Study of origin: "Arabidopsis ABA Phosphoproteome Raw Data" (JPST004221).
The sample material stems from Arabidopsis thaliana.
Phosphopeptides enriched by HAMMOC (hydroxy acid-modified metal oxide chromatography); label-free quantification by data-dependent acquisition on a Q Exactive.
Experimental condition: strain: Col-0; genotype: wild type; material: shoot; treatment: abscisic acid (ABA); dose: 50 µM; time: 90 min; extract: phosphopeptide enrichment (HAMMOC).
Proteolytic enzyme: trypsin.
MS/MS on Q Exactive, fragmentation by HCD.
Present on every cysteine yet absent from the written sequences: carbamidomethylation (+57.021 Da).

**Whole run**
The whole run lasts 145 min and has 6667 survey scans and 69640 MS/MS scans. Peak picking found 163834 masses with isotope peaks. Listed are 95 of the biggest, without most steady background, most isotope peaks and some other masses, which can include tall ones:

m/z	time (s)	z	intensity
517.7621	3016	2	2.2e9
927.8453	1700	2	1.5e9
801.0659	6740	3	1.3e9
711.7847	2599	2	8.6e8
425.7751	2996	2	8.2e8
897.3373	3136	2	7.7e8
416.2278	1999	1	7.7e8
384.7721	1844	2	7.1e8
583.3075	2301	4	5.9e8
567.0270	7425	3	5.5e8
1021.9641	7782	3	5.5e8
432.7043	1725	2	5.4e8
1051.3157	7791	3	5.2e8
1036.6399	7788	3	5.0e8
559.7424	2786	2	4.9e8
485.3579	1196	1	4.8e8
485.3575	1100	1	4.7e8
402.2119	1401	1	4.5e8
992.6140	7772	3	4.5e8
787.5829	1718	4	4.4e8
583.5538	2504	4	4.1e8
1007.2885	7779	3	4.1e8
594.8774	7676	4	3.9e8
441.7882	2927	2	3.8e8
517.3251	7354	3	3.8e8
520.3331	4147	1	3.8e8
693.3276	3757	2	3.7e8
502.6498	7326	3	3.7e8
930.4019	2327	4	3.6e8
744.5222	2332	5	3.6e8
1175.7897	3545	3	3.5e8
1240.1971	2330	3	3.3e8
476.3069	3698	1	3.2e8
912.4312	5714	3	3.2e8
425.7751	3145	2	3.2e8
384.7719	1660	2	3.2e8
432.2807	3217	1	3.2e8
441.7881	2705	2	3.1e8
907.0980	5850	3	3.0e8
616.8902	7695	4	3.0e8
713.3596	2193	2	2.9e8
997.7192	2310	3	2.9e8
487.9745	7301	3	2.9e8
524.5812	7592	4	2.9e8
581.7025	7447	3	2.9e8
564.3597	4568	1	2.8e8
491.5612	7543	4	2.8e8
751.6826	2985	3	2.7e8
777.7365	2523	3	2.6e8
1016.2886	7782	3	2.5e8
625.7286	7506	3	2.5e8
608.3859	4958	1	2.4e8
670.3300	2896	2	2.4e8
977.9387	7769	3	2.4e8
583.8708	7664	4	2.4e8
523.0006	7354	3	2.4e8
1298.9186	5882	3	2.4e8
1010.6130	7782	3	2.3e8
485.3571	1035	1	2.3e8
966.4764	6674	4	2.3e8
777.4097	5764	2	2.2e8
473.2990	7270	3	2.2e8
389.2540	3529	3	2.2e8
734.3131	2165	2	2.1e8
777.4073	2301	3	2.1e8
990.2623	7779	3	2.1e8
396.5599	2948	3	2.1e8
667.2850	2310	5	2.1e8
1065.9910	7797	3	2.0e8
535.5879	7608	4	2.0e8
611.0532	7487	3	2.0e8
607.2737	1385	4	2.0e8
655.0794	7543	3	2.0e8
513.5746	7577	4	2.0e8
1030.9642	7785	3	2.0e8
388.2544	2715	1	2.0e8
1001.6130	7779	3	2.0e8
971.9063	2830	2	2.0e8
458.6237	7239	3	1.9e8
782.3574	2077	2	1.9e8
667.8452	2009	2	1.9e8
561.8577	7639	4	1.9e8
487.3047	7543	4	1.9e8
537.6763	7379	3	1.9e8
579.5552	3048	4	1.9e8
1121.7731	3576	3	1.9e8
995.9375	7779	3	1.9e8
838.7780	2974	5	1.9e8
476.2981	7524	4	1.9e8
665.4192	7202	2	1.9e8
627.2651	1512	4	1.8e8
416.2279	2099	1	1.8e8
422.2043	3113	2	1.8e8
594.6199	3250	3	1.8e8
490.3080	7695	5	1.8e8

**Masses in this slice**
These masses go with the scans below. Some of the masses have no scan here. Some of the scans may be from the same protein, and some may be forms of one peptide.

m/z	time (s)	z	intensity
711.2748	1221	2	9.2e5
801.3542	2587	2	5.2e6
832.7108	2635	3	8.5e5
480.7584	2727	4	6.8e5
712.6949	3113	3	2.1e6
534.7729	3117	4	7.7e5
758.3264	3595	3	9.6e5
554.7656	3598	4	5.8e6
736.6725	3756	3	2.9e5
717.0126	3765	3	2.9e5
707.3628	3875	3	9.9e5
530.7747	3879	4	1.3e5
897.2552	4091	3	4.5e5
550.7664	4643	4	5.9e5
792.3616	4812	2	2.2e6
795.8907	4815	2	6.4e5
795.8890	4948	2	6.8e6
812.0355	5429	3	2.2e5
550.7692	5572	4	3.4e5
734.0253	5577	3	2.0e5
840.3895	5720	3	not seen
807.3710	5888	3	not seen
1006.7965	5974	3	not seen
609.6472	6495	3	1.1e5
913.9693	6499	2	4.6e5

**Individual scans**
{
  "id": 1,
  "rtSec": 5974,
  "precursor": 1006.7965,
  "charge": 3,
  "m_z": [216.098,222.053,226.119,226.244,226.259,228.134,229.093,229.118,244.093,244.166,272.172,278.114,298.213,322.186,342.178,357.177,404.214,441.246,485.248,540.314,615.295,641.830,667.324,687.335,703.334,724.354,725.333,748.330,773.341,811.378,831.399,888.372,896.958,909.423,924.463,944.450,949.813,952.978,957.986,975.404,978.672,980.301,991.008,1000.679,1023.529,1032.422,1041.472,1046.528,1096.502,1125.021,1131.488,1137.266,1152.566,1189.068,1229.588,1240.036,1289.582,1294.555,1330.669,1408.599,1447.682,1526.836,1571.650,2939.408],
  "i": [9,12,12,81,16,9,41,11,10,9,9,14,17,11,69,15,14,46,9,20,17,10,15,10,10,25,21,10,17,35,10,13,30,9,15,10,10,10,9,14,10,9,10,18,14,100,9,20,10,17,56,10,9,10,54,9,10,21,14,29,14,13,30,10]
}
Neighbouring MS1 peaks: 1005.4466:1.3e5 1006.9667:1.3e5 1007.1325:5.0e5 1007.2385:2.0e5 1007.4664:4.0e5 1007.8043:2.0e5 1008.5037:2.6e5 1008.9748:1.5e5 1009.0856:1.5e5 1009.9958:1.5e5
Interpretation: NNLVVSGYGSTQQVYNYVGSDQCYFR
Certainty: 99%
Identified fragments:
mz,ion
229.093,b2+
278.114,GYG internal
322.186,y2+
342.178,b3+
441.246,b4+
485.248,y3+
540.314,b5+
773.341,y5+
888.372,y6+
975.404,y7+
1032.422,y8+
1131.488,y9+
1240.036,y21++
1289.582,y22++
1294.555,y10+
1408.599,y11+
1571.650,y12+

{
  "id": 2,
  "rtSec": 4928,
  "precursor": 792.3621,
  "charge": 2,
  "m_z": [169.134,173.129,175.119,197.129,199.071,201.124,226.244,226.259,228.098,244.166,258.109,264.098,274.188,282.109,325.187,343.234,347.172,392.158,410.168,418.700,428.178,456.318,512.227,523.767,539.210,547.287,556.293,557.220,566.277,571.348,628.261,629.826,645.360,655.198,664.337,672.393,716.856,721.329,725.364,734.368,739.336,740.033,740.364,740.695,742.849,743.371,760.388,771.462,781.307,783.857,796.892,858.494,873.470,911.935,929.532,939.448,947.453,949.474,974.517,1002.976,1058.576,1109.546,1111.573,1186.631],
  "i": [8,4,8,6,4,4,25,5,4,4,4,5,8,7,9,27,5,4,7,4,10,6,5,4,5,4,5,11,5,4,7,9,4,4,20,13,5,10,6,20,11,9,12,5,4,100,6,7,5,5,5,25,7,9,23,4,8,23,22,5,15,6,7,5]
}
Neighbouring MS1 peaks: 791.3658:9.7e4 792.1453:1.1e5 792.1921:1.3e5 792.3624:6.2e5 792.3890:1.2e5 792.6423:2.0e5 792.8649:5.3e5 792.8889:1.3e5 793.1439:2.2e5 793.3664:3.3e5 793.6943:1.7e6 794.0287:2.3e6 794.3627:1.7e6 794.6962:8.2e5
Interpretation: [+42.0106]-S[+79.9663]STQEASVTDLPVK
Certainty: 50%
Lower-ranked matches: [+42.0106]-SS[+79.9663]TQEASVTDLPVK, probability 35%; [+42.0106]-SST[+79.9663]QEASVTDLPVK, probability 10%
Same sequence; the site is what is uncertain.
Identified fragments for the first candidate:
mz,ion
169.134,PV-CO internal
173.129,VT-CO internal
197.129,PV internal
199.071,b2-H3PO4+
201.124,VT internal
258.109,QE internal
343.234,y3+
428.178,b4-H3PO4+
456.318,y4+
557.220,b5-H3PO4+
571.348,y5+
628.261,b6-H3PO4+
655.198,b5+
672.393,y6+
743.371,precursor-H3PO4++
771.462,y7+
783.857,precursor-NH3++
858.494,y8+
929.532,y9+
1058.576,y10+
1186.631,y11+

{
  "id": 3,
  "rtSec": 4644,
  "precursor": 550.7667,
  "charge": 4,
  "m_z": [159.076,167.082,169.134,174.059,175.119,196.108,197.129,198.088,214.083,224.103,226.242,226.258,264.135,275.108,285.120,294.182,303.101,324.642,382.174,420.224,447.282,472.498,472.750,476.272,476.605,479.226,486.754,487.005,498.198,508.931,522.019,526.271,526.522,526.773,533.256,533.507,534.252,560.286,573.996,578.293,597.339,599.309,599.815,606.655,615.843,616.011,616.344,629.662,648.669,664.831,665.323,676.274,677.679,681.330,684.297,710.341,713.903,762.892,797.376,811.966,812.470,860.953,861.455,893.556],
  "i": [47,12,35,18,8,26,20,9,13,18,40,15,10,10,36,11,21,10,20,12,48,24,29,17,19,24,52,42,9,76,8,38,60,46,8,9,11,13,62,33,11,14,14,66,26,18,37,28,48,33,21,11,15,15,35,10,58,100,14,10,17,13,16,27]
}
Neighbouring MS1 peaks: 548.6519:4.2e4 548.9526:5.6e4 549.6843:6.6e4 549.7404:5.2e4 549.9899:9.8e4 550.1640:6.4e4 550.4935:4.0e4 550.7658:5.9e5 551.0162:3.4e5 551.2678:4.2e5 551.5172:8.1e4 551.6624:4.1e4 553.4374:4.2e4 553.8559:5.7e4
Interpretation: ASGS[+79.9663]PPVPVMHS[+79.9663]PPRPVTVK
Certainty: 85%
Lower-ranked matches: AS[+79.9663]GSPPVPVMHS[+79.9663]PPRPVTVK, probability 5%
Same sequence; the site is what is uncertain.
Identified fragments for the first candidate:
mz,ion
159.076,b2+
169.134,PV-CO internal
197.129,PV internal
198.088,b3-H2O+
285.120,b4-H3PO4+
294.182,PPV internal
382.174,b5-H3PO4+
447.282,y8++
479.226,b6-H3PO4+
508.931,y13+++
526.271,precursor-H3PO4++++
526.522,precursor-H3PO4++++ isotope
526.773,precursor-H3PO4++++ 2nd isotope
578.293,b7-H3PO4+
599.309,y10++
599.815,y10++ isotope
606.655,y16+++
615.843,y11-H3PO4++
616.344,y11-H3PO4++ isotope
664.831,y11++
676.274,b7+
681.330,y18+++
710.341,y19+++
713.903,y13-H3PO4++
762.892,y13++
811.966,y15-H3PO4++
812.470,y15-H3PO4++ isotope
860.953,y15++
861.455,y15++ isotope
893.556,y8+

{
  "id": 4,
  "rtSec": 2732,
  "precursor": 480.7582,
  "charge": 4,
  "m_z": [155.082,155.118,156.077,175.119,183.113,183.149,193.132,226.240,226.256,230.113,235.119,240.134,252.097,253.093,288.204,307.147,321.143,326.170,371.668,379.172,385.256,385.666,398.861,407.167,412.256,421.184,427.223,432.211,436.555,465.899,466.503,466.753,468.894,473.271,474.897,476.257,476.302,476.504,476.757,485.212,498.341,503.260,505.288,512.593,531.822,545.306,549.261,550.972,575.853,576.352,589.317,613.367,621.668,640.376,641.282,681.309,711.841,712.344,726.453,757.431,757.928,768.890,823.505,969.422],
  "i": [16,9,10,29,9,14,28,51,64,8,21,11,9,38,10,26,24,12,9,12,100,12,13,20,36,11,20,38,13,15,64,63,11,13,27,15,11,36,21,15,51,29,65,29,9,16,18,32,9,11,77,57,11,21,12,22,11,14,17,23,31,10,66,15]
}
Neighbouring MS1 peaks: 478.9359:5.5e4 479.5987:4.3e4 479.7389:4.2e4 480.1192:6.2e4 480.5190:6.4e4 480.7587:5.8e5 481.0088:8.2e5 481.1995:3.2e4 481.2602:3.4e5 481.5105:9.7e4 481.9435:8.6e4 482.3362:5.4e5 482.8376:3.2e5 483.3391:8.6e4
Interpretation: GPDHPHEAQKPLDLPIR
Certainty: 99%
Identified fragments:
mz,ion
155.082,b2+
175.119,y1+
193.132,y3++
235.119,HP internal
252.097,b3-H2O+
253.093,DH internal
288.204,y2+
321.143,b6++
326.170,PLD internal
379.172,a4+
385.256,y3+
385.666,b7++
398.861,b11+++
407.167,b4+
412.256,y7++
421.184,b8++
436.555,b12+++
466.503,y16++++
466.753,y16++++ isotope
474.897,b13+++
476.257,precursor-H2O++++
476.302,y8++
476.504,precursor-NH3++++
476.757,precursor-NH3++++ isotope
485.212,b9++
498.341,y4+
505.288,y13+++
512.593,b14+++
531.822,y9-NH3++
549.261,b10++
550.972,y14+++
575.853,y10++
576.352,y10++ isotope
589.317,y15+++
613.367,y5+
621.668,y16+++
640.376,y11++
641.282,b6+
711.841,b13++
712.344,b13++ isotope
726.453,y6+
757.431,y13++
757.928,y13++ isotope
823.505,y7+
969.422,b9+

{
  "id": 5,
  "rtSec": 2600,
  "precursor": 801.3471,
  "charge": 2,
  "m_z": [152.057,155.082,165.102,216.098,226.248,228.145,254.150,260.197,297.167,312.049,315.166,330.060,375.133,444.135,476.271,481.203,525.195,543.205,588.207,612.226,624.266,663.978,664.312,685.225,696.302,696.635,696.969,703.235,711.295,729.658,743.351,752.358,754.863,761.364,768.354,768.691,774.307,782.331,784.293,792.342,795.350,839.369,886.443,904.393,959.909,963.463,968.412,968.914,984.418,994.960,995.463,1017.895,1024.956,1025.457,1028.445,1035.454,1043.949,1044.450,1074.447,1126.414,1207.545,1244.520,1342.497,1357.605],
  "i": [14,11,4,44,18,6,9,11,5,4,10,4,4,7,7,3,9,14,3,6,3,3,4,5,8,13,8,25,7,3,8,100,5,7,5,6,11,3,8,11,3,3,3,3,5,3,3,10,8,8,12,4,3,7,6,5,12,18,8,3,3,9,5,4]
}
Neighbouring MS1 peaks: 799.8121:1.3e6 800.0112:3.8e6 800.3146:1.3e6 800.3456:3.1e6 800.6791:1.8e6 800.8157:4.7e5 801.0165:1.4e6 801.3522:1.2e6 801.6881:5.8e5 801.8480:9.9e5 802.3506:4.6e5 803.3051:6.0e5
Interpretation: RAS[+79.9663]ATWEEDSEIK
Certainty: 95%
Identified fragments:
mz,ion
228.145,b2+
260.197,y2+
297.167,b3-H3PO4+
476.271,y4+
752.358,precursor-H3PO4++
792.342,precursor-H2O++
1028.445,b9-H3PO4+
1035.454,y8+
1126.414,b9+
1207.545,y10+
1244.520,b11-H3PO4+
1342.497,b11+
1357.605,b12-H3PO4+

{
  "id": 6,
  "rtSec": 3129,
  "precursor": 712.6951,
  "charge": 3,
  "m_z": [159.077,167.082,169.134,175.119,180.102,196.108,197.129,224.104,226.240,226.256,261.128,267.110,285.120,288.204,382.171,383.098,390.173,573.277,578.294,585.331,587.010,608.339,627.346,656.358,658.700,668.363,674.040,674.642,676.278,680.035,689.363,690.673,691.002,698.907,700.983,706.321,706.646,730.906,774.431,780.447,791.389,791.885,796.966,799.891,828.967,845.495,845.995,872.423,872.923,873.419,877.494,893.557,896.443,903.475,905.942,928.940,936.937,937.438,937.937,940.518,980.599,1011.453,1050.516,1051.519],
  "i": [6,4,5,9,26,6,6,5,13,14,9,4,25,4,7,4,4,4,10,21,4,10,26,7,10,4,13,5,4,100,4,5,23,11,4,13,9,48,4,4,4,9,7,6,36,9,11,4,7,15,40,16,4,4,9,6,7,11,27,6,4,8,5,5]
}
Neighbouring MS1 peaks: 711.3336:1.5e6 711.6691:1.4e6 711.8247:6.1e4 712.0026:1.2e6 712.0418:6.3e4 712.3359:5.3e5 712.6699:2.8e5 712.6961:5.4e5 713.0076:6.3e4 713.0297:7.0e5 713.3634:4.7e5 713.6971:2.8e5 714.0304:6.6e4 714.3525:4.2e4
Compared with scan 3, this peptide measures about 63.97 Da lighter. Shared peaks include that scan's b2+, b7+ and y8+. Moved by the same mass, divided by the ion's charge: that scan's y13++ to 730.906, y15++ to 828.967.
Interpretation: ASGS[+79.9663]PPVPVM[+15.9949]HSPPRPVTVK
Certainty: 90%
Identified fragments:
mz,ion
159.077,b2+
169.134,PV-CO internal
197.129,PV internal
285.120,b4-H3PO4+
382.171,b5-H3PO4+
383.098,b4+
573.277,b12-H3PO4++
578.294,b7-H3PO4+
676.278,b7+
680.035,precursor-H3PO4+++
698.907,y13-CH4SO++
730.906,y13++
780.447,y14++
796.966,y15-CH4SO++
828.967,y15++
845.495,y16-CH4SO++
845.995,y16-CH4SO++ isotope
877.494,y16++
893.557,y8+
937.438,b18-NH3++
940.518,y18-H3PO4++
980.599,y9+

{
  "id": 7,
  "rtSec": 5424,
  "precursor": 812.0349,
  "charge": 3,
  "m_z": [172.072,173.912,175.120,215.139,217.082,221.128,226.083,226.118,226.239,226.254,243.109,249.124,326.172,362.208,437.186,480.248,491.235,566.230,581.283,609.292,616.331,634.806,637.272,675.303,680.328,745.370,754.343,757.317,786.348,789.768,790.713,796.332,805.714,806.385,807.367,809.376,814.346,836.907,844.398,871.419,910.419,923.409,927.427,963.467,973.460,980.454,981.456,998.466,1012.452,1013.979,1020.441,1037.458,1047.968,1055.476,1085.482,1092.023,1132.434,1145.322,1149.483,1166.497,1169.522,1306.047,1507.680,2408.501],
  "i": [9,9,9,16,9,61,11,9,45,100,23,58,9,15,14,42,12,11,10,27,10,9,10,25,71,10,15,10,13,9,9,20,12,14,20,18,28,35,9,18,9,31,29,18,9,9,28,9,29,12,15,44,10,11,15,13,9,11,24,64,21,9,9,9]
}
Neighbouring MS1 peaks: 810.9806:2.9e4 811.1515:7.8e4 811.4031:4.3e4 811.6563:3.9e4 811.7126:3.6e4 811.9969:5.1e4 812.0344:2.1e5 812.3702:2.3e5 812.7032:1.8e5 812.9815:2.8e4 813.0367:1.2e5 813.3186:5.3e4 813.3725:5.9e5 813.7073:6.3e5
Interpretation: TFIECYIAGNVENNEAESM[+15.9949]VK
Certainty: 99%
Identified fragments:
mz,ion
172.072,GN internal
217.082,ES internal
221.128,a2+
243.109,AGN internal
249.124,b2+
362.208,b3+
437.186,CYI internal
480.248,y4+
566.230,IECY internal
609.292,y5+
616.331,y6-CH4SO+
680.328,y6+
745.370,y7-CH4SO+
754.343,y14++
786.348,a6+
796.332,b6-H2O+
809.376,y7+
814.346,b6+
923.409,y8+
927.427,b7+
973.460,y9-CH4SO+
980.454,b8-H2O+
998.466,b8+
1020.441,y9-NH3+
1037.458,y9+
1055.476,b9+
1149.483,y10-NH3+
1166.497,y10+
1169.522,b10+
1507.680,y14+

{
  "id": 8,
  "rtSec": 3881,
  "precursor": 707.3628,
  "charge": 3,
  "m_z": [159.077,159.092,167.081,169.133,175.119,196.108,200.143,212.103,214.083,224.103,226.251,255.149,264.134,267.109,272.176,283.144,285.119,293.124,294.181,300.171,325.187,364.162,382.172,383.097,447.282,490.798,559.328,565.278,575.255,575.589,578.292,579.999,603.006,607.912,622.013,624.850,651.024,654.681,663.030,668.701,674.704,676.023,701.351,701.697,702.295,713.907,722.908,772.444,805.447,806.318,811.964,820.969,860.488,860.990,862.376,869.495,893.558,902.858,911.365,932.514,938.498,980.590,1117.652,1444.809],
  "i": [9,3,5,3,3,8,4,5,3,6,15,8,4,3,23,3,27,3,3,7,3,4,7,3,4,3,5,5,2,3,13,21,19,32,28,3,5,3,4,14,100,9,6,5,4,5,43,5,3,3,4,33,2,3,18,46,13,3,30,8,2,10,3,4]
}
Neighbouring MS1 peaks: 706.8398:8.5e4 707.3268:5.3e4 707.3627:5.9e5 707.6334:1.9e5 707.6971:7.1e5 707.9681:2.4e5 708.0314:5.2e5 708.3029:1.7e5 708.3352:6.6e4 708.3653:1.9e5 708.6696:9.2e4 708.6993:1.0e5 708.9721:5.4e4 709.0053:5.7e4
Against scan 3, this peptide measures about 79.97 Da lighter. Shared peaks include scan 3's b2+, y8+ and y8++. Moved by the same mass, divided by the ion's charge: scan 3's y10++ to 559.328, y11++ to 624.850, y13++ to 722.908, y15++ to 820.969.
Interpretation: ASGS[+79.9663]PPVPVMHSPPRPVTVK
Certainty: 99%
Identified fragments:
mz,ion
159.077,b2+
272.176,y5++
285.119,b4-H3PO4+
294.181,PPV internal
382.172,b5-H3PO4+
383.097,b4+
447.282,y8++
490.798,y9++
559.328,y10++
565.278,b12-H3PO4++
578.292,b7-H3PO4+
624.850,y11++
674.704,precursor-H3PO4+++
713.907,y13-H2O++
722.908,y13++
772.444,y14++
811.964,y15-H2O++
820.969,y15++
860.488,y16-H2O++
860.990,y16-NH3++
869.495,y16++
893.558,y8+
932.514,y18-H3PO4++
938.498,b19-H3PO4++
980.590,y9+
1117.652,y10+
1444.809,y13+

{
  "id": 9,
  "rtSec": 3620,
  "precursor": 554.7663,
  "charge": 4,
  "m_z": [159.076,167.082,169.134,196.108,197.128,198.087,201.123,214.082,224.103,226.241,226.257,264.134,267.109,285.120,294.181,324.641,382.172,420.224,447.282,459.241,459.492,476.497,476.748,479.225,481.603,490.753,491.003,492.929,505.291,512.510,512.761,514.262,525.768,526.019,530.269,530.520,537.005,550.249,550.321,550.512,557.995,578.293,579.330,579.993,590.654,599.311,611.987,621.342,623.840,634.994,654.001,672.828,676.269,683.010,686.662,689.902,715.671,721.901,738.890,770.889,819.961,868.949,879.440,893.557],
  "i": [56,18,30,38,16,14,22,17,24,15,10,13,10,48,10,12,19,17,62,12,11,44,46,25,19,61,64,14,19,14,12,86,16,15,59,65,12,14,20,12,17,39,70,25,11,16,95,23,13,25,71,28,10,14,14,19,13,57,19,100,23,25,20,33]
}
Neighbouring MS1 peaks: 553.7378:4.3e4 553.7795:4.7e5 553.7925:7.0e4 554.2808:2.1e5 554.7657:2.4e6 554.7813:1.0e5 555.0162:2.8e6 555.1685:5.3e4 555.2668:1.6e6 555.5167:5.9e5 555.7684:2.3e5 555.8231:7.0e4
Relative to scan 6, the neutral mass is about 79.97 Da heavier. Shared peaks include that scan's b2+, b7+ and y8+. Shifted by that mass, divided by the ion's charge: scan 6's y13++ to 770.889, y15++ to 868.949.
Interpretation: ASGS[+79.9663]PPVPVM[+15.9949]HS[+79.9663]PPRPVTVK
Certainty: 80%
Lower-ranked matches: AS[+79.9663]GSPPVPVM[+15.9949]HS[+79.9663]PPRPVTVK, probability 10%
Same sequence; the site is what is uncertain.
Identified fragments for the first candidate:
mz,ion
159.076,b2+
169.134,PV-CO internal
197.128,PV internal
198.087,b3-H2O+
201.123,VT internal
285.120,b4-H3PO4+
294.181,PPV internal
382.172,b5-H3PO4+
447.282,y8++
479.225,b6-H3PO4+
514.262,y13+++
530.269,precursor-H3PO4++++
530.520,precursor-H3PO4++++ isotope
537.005,y19++++
550.321,y10-H3PO4++
550.512,precursor-NH3++++
578.293,b7-H3PO4+
599.311,y10++
611.987,y16+++
623.840,y11-H3PO4++
672.828,y11++
676.269,b7+
686.662,y18+++
715.671,y19+++
721.901,y13-H3PO4++
738.890,y13-CH4SO++
770.889,y13++
819.961,y15-H3PO4++
868.949,y15++
893.557,y8+

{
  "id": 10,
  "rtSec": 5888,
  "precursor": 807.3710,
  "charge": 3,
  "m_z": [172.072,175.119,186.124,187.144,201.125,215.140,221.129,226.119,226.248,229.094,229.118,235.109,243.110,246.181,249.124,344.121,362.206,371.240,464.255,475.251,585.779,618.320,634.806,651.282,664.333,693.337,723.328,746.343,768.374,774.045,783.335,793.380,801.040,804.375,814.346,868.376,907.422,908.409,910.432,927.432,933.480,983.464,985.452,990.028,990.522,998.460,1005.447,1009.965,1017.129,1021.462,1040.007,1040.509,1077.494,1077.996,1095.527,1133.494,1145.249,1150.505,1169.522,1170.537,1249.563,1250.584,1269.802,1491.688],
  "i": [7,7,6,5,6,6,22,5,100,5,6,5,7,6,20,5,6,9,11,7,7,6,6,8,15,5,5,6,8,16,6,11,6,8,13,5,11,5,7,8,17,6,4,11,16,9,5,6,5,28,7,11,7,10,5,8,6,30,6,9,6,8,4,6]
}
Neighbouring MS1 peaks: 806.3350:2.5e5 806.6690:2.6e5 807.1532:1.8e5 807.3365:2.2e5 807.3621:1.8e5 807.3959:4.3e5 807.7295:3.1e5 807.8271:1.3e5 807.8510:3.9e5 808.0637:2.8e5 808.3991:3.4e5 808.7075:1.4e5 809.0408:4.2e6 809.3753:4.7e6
Interpretation: TFIECYIAGNVENNEAESMVK as its M+2 isotope
Certainty: 99%
Identified fragments:
mz,ion
221.129,a2+
243.110,AGN internal
246.181,y2+
249.124,b2+
362.206,b3+
464.255,y4+
651.282,b5+
664.333,y6+
746.343,y14++
793.380,y7+
801.040,precursor-NH3+++
814.346,b6+
907.422,y8+
927.432,b7+
998.460,b8+
1021.462,y9+
1133.494,y10-NH3+
1150.505,y10+
1169.522,b10+
1249.563,y11+
1250.584,b11-H2O+
1491.688,y14+

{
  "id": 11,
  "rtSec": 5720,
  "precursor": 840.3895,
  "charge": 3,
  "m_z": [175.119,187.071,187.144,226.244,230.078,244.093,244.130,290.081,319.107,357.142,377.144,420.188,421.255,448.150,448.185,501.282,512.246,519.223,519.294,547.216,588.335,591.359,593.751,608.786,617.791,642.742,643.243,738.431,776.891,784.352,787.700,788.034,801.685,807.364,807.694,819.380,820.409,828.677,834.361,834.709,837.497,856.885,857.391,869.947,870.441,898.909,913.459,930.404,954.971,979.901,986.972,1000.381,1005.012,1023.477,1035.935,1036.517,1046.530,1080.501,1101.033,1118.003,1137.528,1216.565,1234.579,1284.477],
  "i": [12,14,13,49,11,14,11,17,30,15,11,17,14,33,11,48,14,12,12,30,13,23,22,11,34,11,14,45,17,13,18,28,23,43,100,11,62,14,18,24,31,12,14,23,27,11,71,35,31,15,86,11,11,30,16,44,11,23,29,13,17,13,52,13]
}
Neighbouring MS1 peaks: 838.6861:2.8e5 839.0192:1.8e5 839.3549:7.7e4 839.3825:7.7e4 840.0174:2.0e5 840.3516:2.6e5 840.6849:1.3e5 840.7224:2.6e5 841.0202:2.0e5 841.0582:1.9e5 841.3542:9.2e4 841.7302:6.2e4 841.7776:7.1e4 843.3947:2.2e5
Interpretation: TGCEVM[+15.9949]SVSNDDENKVFGIVFR
Certainty: 99%
Identified fragments:
mz,ion
175.119,y1+
319.107,b3+
421.255,y3+
448.150,b4+
519.223,a5+
547.216,b5+
591.359,y5+
738.431,y6+
776.891,y13++
787.700,y20+++
788.034,y20+++ isotope
820.409,y14++
834.709,precursor-NH3+++
837.497,y7+
869.947,y15++
870.441,y15++ isotope
913.459,y16++
954.971,y17-CH4SO++
986.972,y17++
1036.517,y18++
1101.033,y19++

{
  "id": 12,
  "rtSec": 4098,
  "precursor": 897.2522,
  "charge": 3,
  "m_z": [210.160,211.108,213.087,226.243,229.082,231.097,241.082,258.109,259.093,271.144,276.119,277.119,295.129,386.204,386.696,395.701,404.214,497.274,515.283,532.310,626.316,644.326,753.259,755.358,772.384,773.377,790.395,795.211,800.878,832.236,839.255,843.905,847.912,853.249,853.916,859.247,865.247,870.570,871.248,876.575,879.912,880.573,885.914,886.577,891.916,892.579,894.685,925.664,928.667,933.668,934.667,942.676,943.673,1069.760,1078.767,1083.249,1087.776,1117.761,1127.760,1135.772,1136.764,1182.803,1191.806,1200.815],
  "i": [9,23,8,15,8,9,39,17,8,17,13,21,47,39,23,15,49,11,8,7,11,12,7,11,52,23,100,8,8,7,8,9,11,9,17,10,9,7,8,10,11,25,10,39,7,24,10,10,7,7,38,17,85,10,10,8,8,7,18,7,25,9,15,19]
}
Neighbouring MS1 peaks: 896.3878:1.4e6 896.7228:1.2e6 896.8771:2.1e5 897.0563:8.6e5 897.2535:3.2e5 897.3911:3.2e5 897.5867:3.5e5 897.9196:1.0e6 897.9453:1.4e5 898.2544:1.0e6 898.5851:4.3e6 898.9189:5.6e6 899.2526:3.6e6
Interpretation: no peptide assigned

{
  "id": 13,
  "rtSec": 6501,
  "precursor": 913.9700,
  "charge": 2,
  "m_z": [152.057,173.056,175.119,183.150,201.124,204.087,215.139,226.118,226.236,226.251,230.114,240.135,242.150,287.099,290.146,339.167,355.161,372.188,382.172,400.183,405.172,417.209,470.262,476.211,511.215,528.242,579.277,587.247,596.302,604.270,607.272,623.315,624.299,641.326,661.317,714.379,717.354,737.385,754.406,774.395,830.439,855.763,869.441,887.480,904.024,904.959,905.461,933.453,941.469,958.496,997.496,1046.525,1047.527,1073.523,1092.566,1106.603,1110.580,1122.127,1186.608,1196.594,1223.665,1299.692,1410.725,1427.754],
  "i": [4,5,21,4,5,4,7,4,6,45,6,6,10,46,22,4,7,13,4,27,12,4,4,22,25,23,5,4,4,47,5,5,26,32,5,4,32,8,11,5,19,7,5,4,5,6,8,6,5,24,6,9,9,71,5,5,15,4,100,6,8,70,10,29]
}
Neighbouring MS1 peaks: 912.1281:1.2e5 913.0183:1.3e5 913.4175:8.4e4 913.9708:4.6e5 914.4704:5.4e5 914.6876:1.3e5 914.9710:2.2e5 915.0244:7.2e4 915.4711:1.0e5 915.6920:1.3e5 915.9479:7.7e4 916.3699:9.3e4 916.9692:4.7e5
Interpretation: DGNLQIIDQLIQADDR
Certainty: 99%
Identified fragments:
mz,ion
173.056,b2+
175.119,y1+
242.150,LQ internal
287.099,b3+
290.146,y2+
372.188,a4+
382.172,b4-H2O+
400.183,b4+
405.172,y3+
470.262,QIID internal
476.211,y4+
511.215,b5-NH3+
528.242,b5+
587.247,y5-NH3+
604.270,y5+
623.315,b6-H2O+
624.299,b6-NH3+
641.326,b6+
714.379,y12++
717.354,y6+
737.385,b7-NH3+
754.406,b7+
830.439,y7+
869.441,b8+
904.959,precursor-H2O++
905.461,precursor-NH3++
941.469,y8-NH3+
958.496,y8+
997.496,b9+
1073.523,y9+
1092.566,b10-H2O+
1110.580,b10+
1186.608,y10+
1223.665,b11+
1299.692,y11+
1410.725,y12-NH3+
1427.754,y12+

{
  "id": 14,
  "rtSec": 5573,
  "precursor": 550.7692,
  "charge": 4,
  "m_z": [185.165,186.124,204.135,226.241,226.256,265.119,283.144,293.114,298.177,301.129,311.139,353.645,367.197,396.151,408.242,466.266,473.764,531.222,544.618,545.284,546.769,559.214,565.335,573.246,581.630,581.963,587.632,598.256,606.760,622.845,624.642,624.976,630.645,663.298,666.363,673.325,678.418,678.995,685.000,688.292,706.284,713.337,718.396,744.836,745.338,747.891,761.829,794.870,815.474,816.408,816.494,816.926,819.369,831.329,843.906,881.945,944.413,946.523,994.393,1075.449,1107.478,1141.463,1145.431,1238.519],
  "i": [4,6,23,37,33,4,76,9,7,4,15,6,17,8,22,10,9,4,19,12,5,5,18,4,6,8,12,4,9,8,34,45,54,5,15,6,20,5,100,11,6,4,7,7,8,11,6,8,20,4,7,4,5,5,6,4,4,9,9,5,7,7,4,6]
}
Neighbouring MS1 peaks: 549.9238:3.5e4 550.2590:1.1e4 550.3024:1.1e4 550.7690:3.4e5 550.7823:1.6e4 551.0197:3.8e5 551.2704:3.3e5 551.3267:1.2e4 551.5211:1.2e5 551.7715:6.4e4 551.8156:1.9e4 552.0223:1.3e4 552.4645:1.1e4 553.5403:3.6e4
Interpretation: FYEEHYSANIMHLVVYGK
Certainty: 99%
Identified fragments:
mz,ion
186.124,y2-H2O+
204.135,y2+
265.119,YE-CO internal
283.144,a2+
293.114,YE internal
301.129,HY internal
311.139,b2+
353.645,b5++
367.197,y3+
396.151,EEH internal
408.242,y7++
466.266,y4+
473.764,y8++
544.618,y14+++
559.214,YEEH internal
565.335,y5+
587.632,y15+++
622.845,y11++
630.645,y16+++
666.363,y12++
678.418,y6+
685.000,y17+++
706.284,b5+
747.891,y13++
761.829,b12++
815.474,y7+
946.523,y8+
1141.463,b9+

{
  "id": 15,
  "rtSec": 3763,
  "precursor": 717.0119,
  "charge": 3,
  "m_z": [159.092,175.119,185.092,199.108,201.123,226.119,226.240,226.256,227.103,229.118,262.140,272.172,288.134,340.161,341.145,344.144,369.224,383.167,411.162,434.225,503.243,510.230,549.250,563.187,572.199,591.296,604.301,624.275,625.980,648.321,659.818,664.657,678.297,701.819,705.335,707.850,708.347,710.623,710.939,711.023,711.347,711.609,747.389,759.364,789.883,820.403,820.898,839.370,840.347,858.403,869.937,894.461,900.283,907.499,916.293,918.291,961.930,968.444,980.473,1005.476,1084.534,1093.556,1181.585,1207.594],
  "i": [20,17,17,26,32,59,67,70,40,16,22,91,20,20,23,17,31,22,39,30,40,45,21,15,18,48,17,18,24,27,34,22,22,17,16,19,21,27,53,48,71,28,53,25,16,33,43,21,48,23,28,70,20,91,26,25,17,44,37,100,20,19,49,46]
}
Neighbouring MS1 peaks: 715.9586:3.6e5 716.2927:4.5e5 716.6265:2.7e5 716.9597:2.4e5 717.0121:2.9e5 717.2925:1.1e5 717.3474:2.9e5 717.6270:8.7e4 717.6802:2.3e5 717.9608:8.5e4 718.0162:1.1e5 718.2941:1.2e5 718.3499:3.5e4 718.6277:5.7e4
Interpretation: ASDHVNTDKPW[+3.9949]FVVDATDK
Certainty: 90%
Identified fragments:
mz,ion
159.092,Imm-W
262.140,y2+
383.167,a4+
411.162,b4+
434.225,y4+
510.230,b5+
549.250,y5+
591.296,y10++
624.275,b6+
625.980,y16+++
648.321,y6+
701.819,b12++
747.389,y7+
820.403,y14++
820.898,y14++ isotope
840.347,b8+
858.403,b15++
869.937,y15++
894.461,y8+
968.444,b9+
1084.534,y9+
1181.585,y10+

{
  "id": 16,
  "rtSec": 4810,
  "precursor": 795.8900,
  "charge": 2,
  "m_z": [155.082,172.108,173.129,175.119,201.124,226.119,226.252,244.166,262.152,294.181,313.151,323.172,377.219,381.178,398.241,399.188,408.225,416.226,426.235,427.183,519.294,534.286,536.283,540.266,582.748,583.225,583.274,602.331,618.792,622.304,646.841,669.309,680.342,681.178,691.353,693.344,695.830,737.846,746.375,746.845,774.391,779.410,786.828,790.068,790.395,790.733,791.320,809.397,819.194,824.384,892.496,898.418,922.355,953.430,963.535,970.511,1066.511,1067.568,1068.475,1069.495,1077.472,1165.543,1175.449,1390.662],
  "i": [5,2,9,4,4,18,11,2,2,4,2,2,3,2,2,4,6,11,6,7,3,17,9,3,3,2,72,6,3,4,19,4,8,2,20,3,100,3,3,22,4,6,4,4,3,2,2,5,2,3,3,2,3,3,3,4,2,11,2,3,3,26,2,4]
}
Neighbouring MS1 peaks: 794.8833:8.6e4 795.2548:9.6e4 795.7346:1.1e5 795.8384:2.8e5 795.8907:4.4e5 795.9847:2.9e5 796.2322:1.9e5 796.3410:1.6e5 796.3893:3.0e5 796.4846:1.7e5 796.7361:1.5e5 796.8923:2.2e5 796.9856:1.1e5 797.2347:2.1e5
Interpretation: SIPGAPPVT[+79.9663]PAGSFGR
Certainty: 90%
Identified fragments:
mz,ion
155.082,PG internal
173.129,a2+
175.119,y1+
201.124,b2+
226.119,PGA internal
294.181,PPV internal
313.151,PAGS internal
323.172,PGAP internal
398.241,a5+
408.225,b5-H2O+
426.235,b5+
519.294,PGAPPV internal
534.286,y11-H3PO4++
583.274,y11++
602.331,b7-H2O+
618.792,y12++
646.841,y14-H3PO4++
691.353,y7+
695.830,y14++
774.391,y8-H3PO4+
953.430,y9-H2O+
970.511,y10-H3PO4+
1067.568,y11-H3PO4+
1165.543,y11+
1390.662,y14+

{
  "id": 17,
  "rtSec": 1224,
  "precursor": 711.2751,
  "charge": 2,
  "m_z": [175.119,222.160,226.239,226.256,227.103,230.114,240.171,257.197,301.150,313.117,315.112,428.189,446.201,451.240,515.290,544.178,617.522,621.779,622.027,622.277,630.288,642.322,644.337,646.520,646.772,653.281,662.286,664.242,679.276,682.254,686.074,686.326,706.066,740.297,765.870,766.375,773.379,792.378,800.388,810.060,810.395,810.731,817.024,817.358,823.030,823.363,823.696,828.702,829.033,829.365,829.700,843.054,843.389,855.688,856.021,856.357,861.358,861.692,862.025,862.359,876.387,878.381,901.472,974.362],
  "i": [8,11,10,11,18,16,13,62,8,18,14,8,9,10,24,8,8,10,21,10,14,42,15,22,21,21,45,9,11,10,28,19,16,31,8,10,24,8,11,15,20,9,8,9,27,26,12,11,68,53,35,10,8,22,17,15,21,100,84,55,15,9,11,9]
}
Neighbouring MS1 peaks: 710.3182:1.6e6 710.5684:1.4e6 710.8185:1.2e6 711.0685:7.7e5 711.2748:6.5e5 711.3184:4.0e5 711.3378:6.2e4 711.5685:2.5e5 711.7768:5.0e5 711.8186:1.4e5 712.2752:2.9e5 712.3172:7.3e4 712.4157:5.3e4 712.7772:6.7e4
Interpretation: TGAAM[+15.9949]SM[+15.9949]PVSS[+79.9663]DR
Certainty: 55%
Lower-ranked matches: TGAAM[+15.9949]SM[+15.9949]PVS[+79.9663]SDR, probability 45%
Same sequence; the site is what is uncertain.
Identified fragments for the first candidate:
mz,ion
175.119,y1+
230.114,b3+
301.150,b4+
446.201,y4-H3PO4+
544.178,y4+
642.322,y6-H3PO4+
662.286,precursor-H3PO4++
664.242,b7-H2O+
679.276,precursor-CH4SO++
682.254,b7+
740.297,y6+
876.387,y8-H3PO4+
878.381,b9+
974.362,y8+

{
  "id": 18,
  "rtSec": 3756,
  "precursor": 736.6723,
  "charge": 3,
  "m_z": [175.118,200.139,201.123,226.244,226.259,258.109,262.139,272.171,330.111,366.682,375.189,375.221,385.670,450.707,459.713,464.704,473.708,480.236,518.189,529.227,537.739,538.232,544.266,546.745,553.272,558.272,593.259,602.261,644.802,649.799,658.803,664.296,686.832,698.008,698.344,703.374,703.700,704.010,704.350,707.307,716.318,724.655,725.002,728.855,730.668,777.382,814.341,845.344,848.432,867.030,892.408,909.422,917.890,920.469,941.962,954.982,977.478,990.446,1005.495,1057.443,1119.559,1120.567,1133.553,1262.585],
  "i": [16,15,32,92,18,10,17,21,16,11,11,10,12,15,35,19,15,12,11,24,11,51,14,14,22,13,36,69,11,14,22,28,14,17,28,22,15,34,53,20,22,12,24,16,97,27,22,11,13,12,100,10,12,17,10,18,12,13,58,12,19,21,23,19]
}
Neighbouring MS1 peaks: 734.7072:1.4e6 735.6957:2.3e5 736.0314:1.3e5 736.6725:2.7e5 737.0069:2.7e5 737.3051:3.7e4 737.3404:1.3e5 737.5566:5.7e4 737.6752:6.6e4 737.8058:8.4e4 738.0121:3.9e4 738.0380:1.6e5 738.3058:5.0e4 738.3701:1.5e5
Interpretation: EVARHS[+79.9663]SVEQIDICEIDK
Certainty: 55%
Lower-ranked matches: EVARHSS[+79.9663]VEQIDICEIDK, probability 45%
Same sequence; the site is what is uncertain.
Identified fragments for the first candidate:
mz,ion
201.123,a2+
258.109,EQ internal
262.139,y2+
375.189,b7-H3PO4++
375.221,y3+
464.704,b8-H2O++
473.708,b8++
518.189,DICE internal
529.227,b9-H2O++
538.232,b9++
553.272,b10-H3PO4++
558.272,y9-H2O++
593.259,b10-H2O++
602.261,b10++
649.799,b11-H2O++
658.803,b11++
664.296,y5+
704.010,precursor-H3PO4+++
704.350,precursor-H3PO4+++ isotope
707.307,b12-H2O++
716.318,b12++
730.668,precursor-H2O+++
777.382,y6+
848.432,b8-H3PO4+
892.408,y7+
977.478,b9-H3PO4+
990.446,y16++
1005.495,y8+
1057.443,b9-H2O+
1133.553,y9+
1262.585,y10+

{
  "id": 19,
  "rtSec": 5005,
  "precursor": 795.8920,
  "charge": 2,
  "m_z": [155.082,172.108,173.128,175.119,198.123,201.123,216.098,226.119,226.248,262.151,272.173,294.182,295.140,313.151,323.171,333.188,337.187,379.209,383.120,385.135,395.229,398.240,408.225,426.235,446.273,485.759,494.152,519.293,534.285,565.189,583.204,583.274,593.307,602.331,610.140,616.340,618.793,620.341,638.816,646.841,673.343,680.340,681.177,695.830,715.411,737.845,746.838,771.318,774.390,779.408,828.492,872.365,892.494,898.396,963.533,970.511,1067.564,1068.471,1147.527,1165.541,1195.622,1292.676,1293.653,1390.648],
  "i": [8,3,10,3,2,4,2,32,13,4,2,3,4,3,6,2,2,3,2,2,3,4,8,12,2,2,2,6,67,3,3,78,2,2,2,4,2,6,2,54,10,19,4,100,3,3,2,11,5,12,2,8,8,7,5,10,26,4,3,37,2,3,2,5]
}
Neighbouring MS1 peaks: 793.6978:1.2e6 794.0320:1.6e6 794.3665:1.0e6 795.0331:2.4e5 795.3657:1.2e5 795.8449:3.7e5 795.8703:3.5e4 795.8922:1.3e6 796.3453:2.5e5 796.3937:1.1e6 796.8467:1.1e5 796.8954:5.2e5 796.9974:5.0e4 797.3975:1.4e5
Same precursor as scan 16, but 3 min later. A modification may sit on another residue here, which would move the fragments between the two sites. The peaks in common include that scan's b2+, b5+, y1+, y11+, y11++, y12++, y14+ and y14++.
Interpretation: SIPGAPPVTPAGS[+79.9663]FGR
Certainty: 95%
Identified fragments:
mz,ion
155.082,PG internal
173.128,a2+
175.119,y1+
201.123,b2+
226.119,PGA internal
294.182,PPV internal
323.171,PGAP internal
337.187,b4-H2O+
379.209,y3+
395.229,PPVT internal
398.240,a5+
408.225,b5-H2O+
426.235,b5+
485.759,y10-H3PO4++
519.293,PGAPPV internal
534.285,y11-H3PO4++
583.274,y11++
602.331,b7-H2O+
618.793,y12++
620.341,b7+
646.841,y14-H3PO4++
673.343,y7-H3PO4+
695.830,y14++
771.318,y7+
774.390,y8-H3PO4+
872.365,y8+
970.511,y10-H3PO4+
1067.564,y11-H3PO4+
1147.527,y11-H2O+
1165.541,y11+
1195.622,y13-H3PO4+
1292.676,y14-H3PO4+
1390.648,y14+

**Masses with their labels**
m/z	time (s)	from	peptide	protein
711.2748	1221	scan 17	TGAAM[+15.9949]SM[+15.9949]PVSS[+79.9663]DR (site uncertain)	SKIP
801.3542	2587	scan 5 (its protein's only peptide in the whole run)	RAS[+79.9663]ATWEEDSEIK	GC1 (rests on one peptide)
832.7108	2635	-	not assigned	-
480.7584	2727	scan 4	GPDHPHEAQKPLDLPIR	RPL13
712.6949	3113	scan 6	ASGS[+79.9663]PPVPVM[+15.9949]HSPPRPVTVK	SKIP
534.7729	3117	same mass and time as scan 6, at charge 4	ASGS[+79.9663]PPVPVM[+15.9949]HSPPRPVTVK	SKIP
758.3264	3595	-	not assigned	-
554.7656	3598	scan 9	ASGS[+79.9663]PPVPVM[+15.9949]HS[+79.9663]PPRPVTVK (site uncertain)	SKIP
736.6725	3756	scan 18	EVARHS[+79.9663]SVEQIDICEIDK (site uncertain)	SPDSYN2
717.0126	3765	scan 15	ASDHVNTDKPW[+3.9949]FVVDATDK	RPL13
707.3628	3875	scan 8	ASGS[+79.9663]PPVPVMHSPPRPVTVK	SKIP
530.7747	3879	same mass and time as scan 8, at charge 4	ASGS[+79.9663]PPVPVMHSPPRPVTVK	SKIP
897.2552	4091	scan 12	not assigned	-
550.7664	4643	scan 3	ASGS[+79.9663]PPVPVMHS[+79.9663]PPRPVTVK (site uncertain)	SKIP
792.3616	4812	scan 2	[+42.0106]-S[+79.9663]STQEASVTDLPVK (site uncertain)	SPDSYN2
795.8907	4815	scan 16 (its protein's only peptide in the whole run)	SIPGAPPVT[+79.9663]PAGSFGR	At2g47970 (rests on one peptide)
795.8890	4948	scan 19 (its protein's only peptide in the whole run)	SIPGAPPVTPAGS[+79.9663]FGR	At2g47970 (rests on one peptide)
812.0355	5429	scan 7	TFIECYIAGNVENNEAESM[+15.9949]VK	PXM16
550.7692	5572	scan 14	FYEEHYSANIMHLVVYGK	PXM16
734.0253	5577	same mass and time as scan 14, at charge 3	FYEEHYSANIMHLVVYGK	PXM16
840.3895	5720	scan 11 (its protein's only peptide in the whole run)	TGCEVM[+15.9949]SVSNDDENKVFGIVFR	PREP2 (rests on one peptide)
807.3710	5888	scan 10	TFIECYIAGNVENNEAESMVK as its M+2 isotope	PXM16
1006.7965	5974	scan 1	NNLVVSGYGSTQQVYNYVGSDQCYFR	hypothetical protein (A0A7G2EQ97)
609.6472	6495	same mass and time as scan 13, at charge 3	DGNLQIIDQLIQADDR	hypothetical protein (A0A7G2EQ97)
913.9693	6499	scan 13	DGNLQIIDQLIQADDR	hypothetical protein (A0A7G2EQ97)

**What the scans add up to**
- Scans 1 and 13: 2 peptides of hypothetical protein (AT9943_LOCUS11069, A0A7G2EQ97). These scans cover residues 909-924 and 1002-1027 of its 1067 residues.
- Scans 2 and 18: 2 peptides of Spermidine synthase 2 (SPDSYN2, O48661). These scans cover residues 2-15 and 141-158 of its 340 residues.
- Scans 3, 6, 8, 9 and 17: 2 peptides of SNW/SKI-interacting protein (SKIP, O80653). These scans cover residues 232-251 and 347-359 of its 613 residues.
- Scans 4 and 15: 2 peptides of Large ribosomal subunit protein uL13c (RPL13, Q9SYL9). These scans cover residues 95-113 and 217-233 of its 241 residues.
- Scans 7, 10 and 14: 2 peptides of Insulin-degrading enzyme-like 1, peroxisomal (PXM16, O22941). These scans cover residues 205-222 and 683-703 of its 970 residues.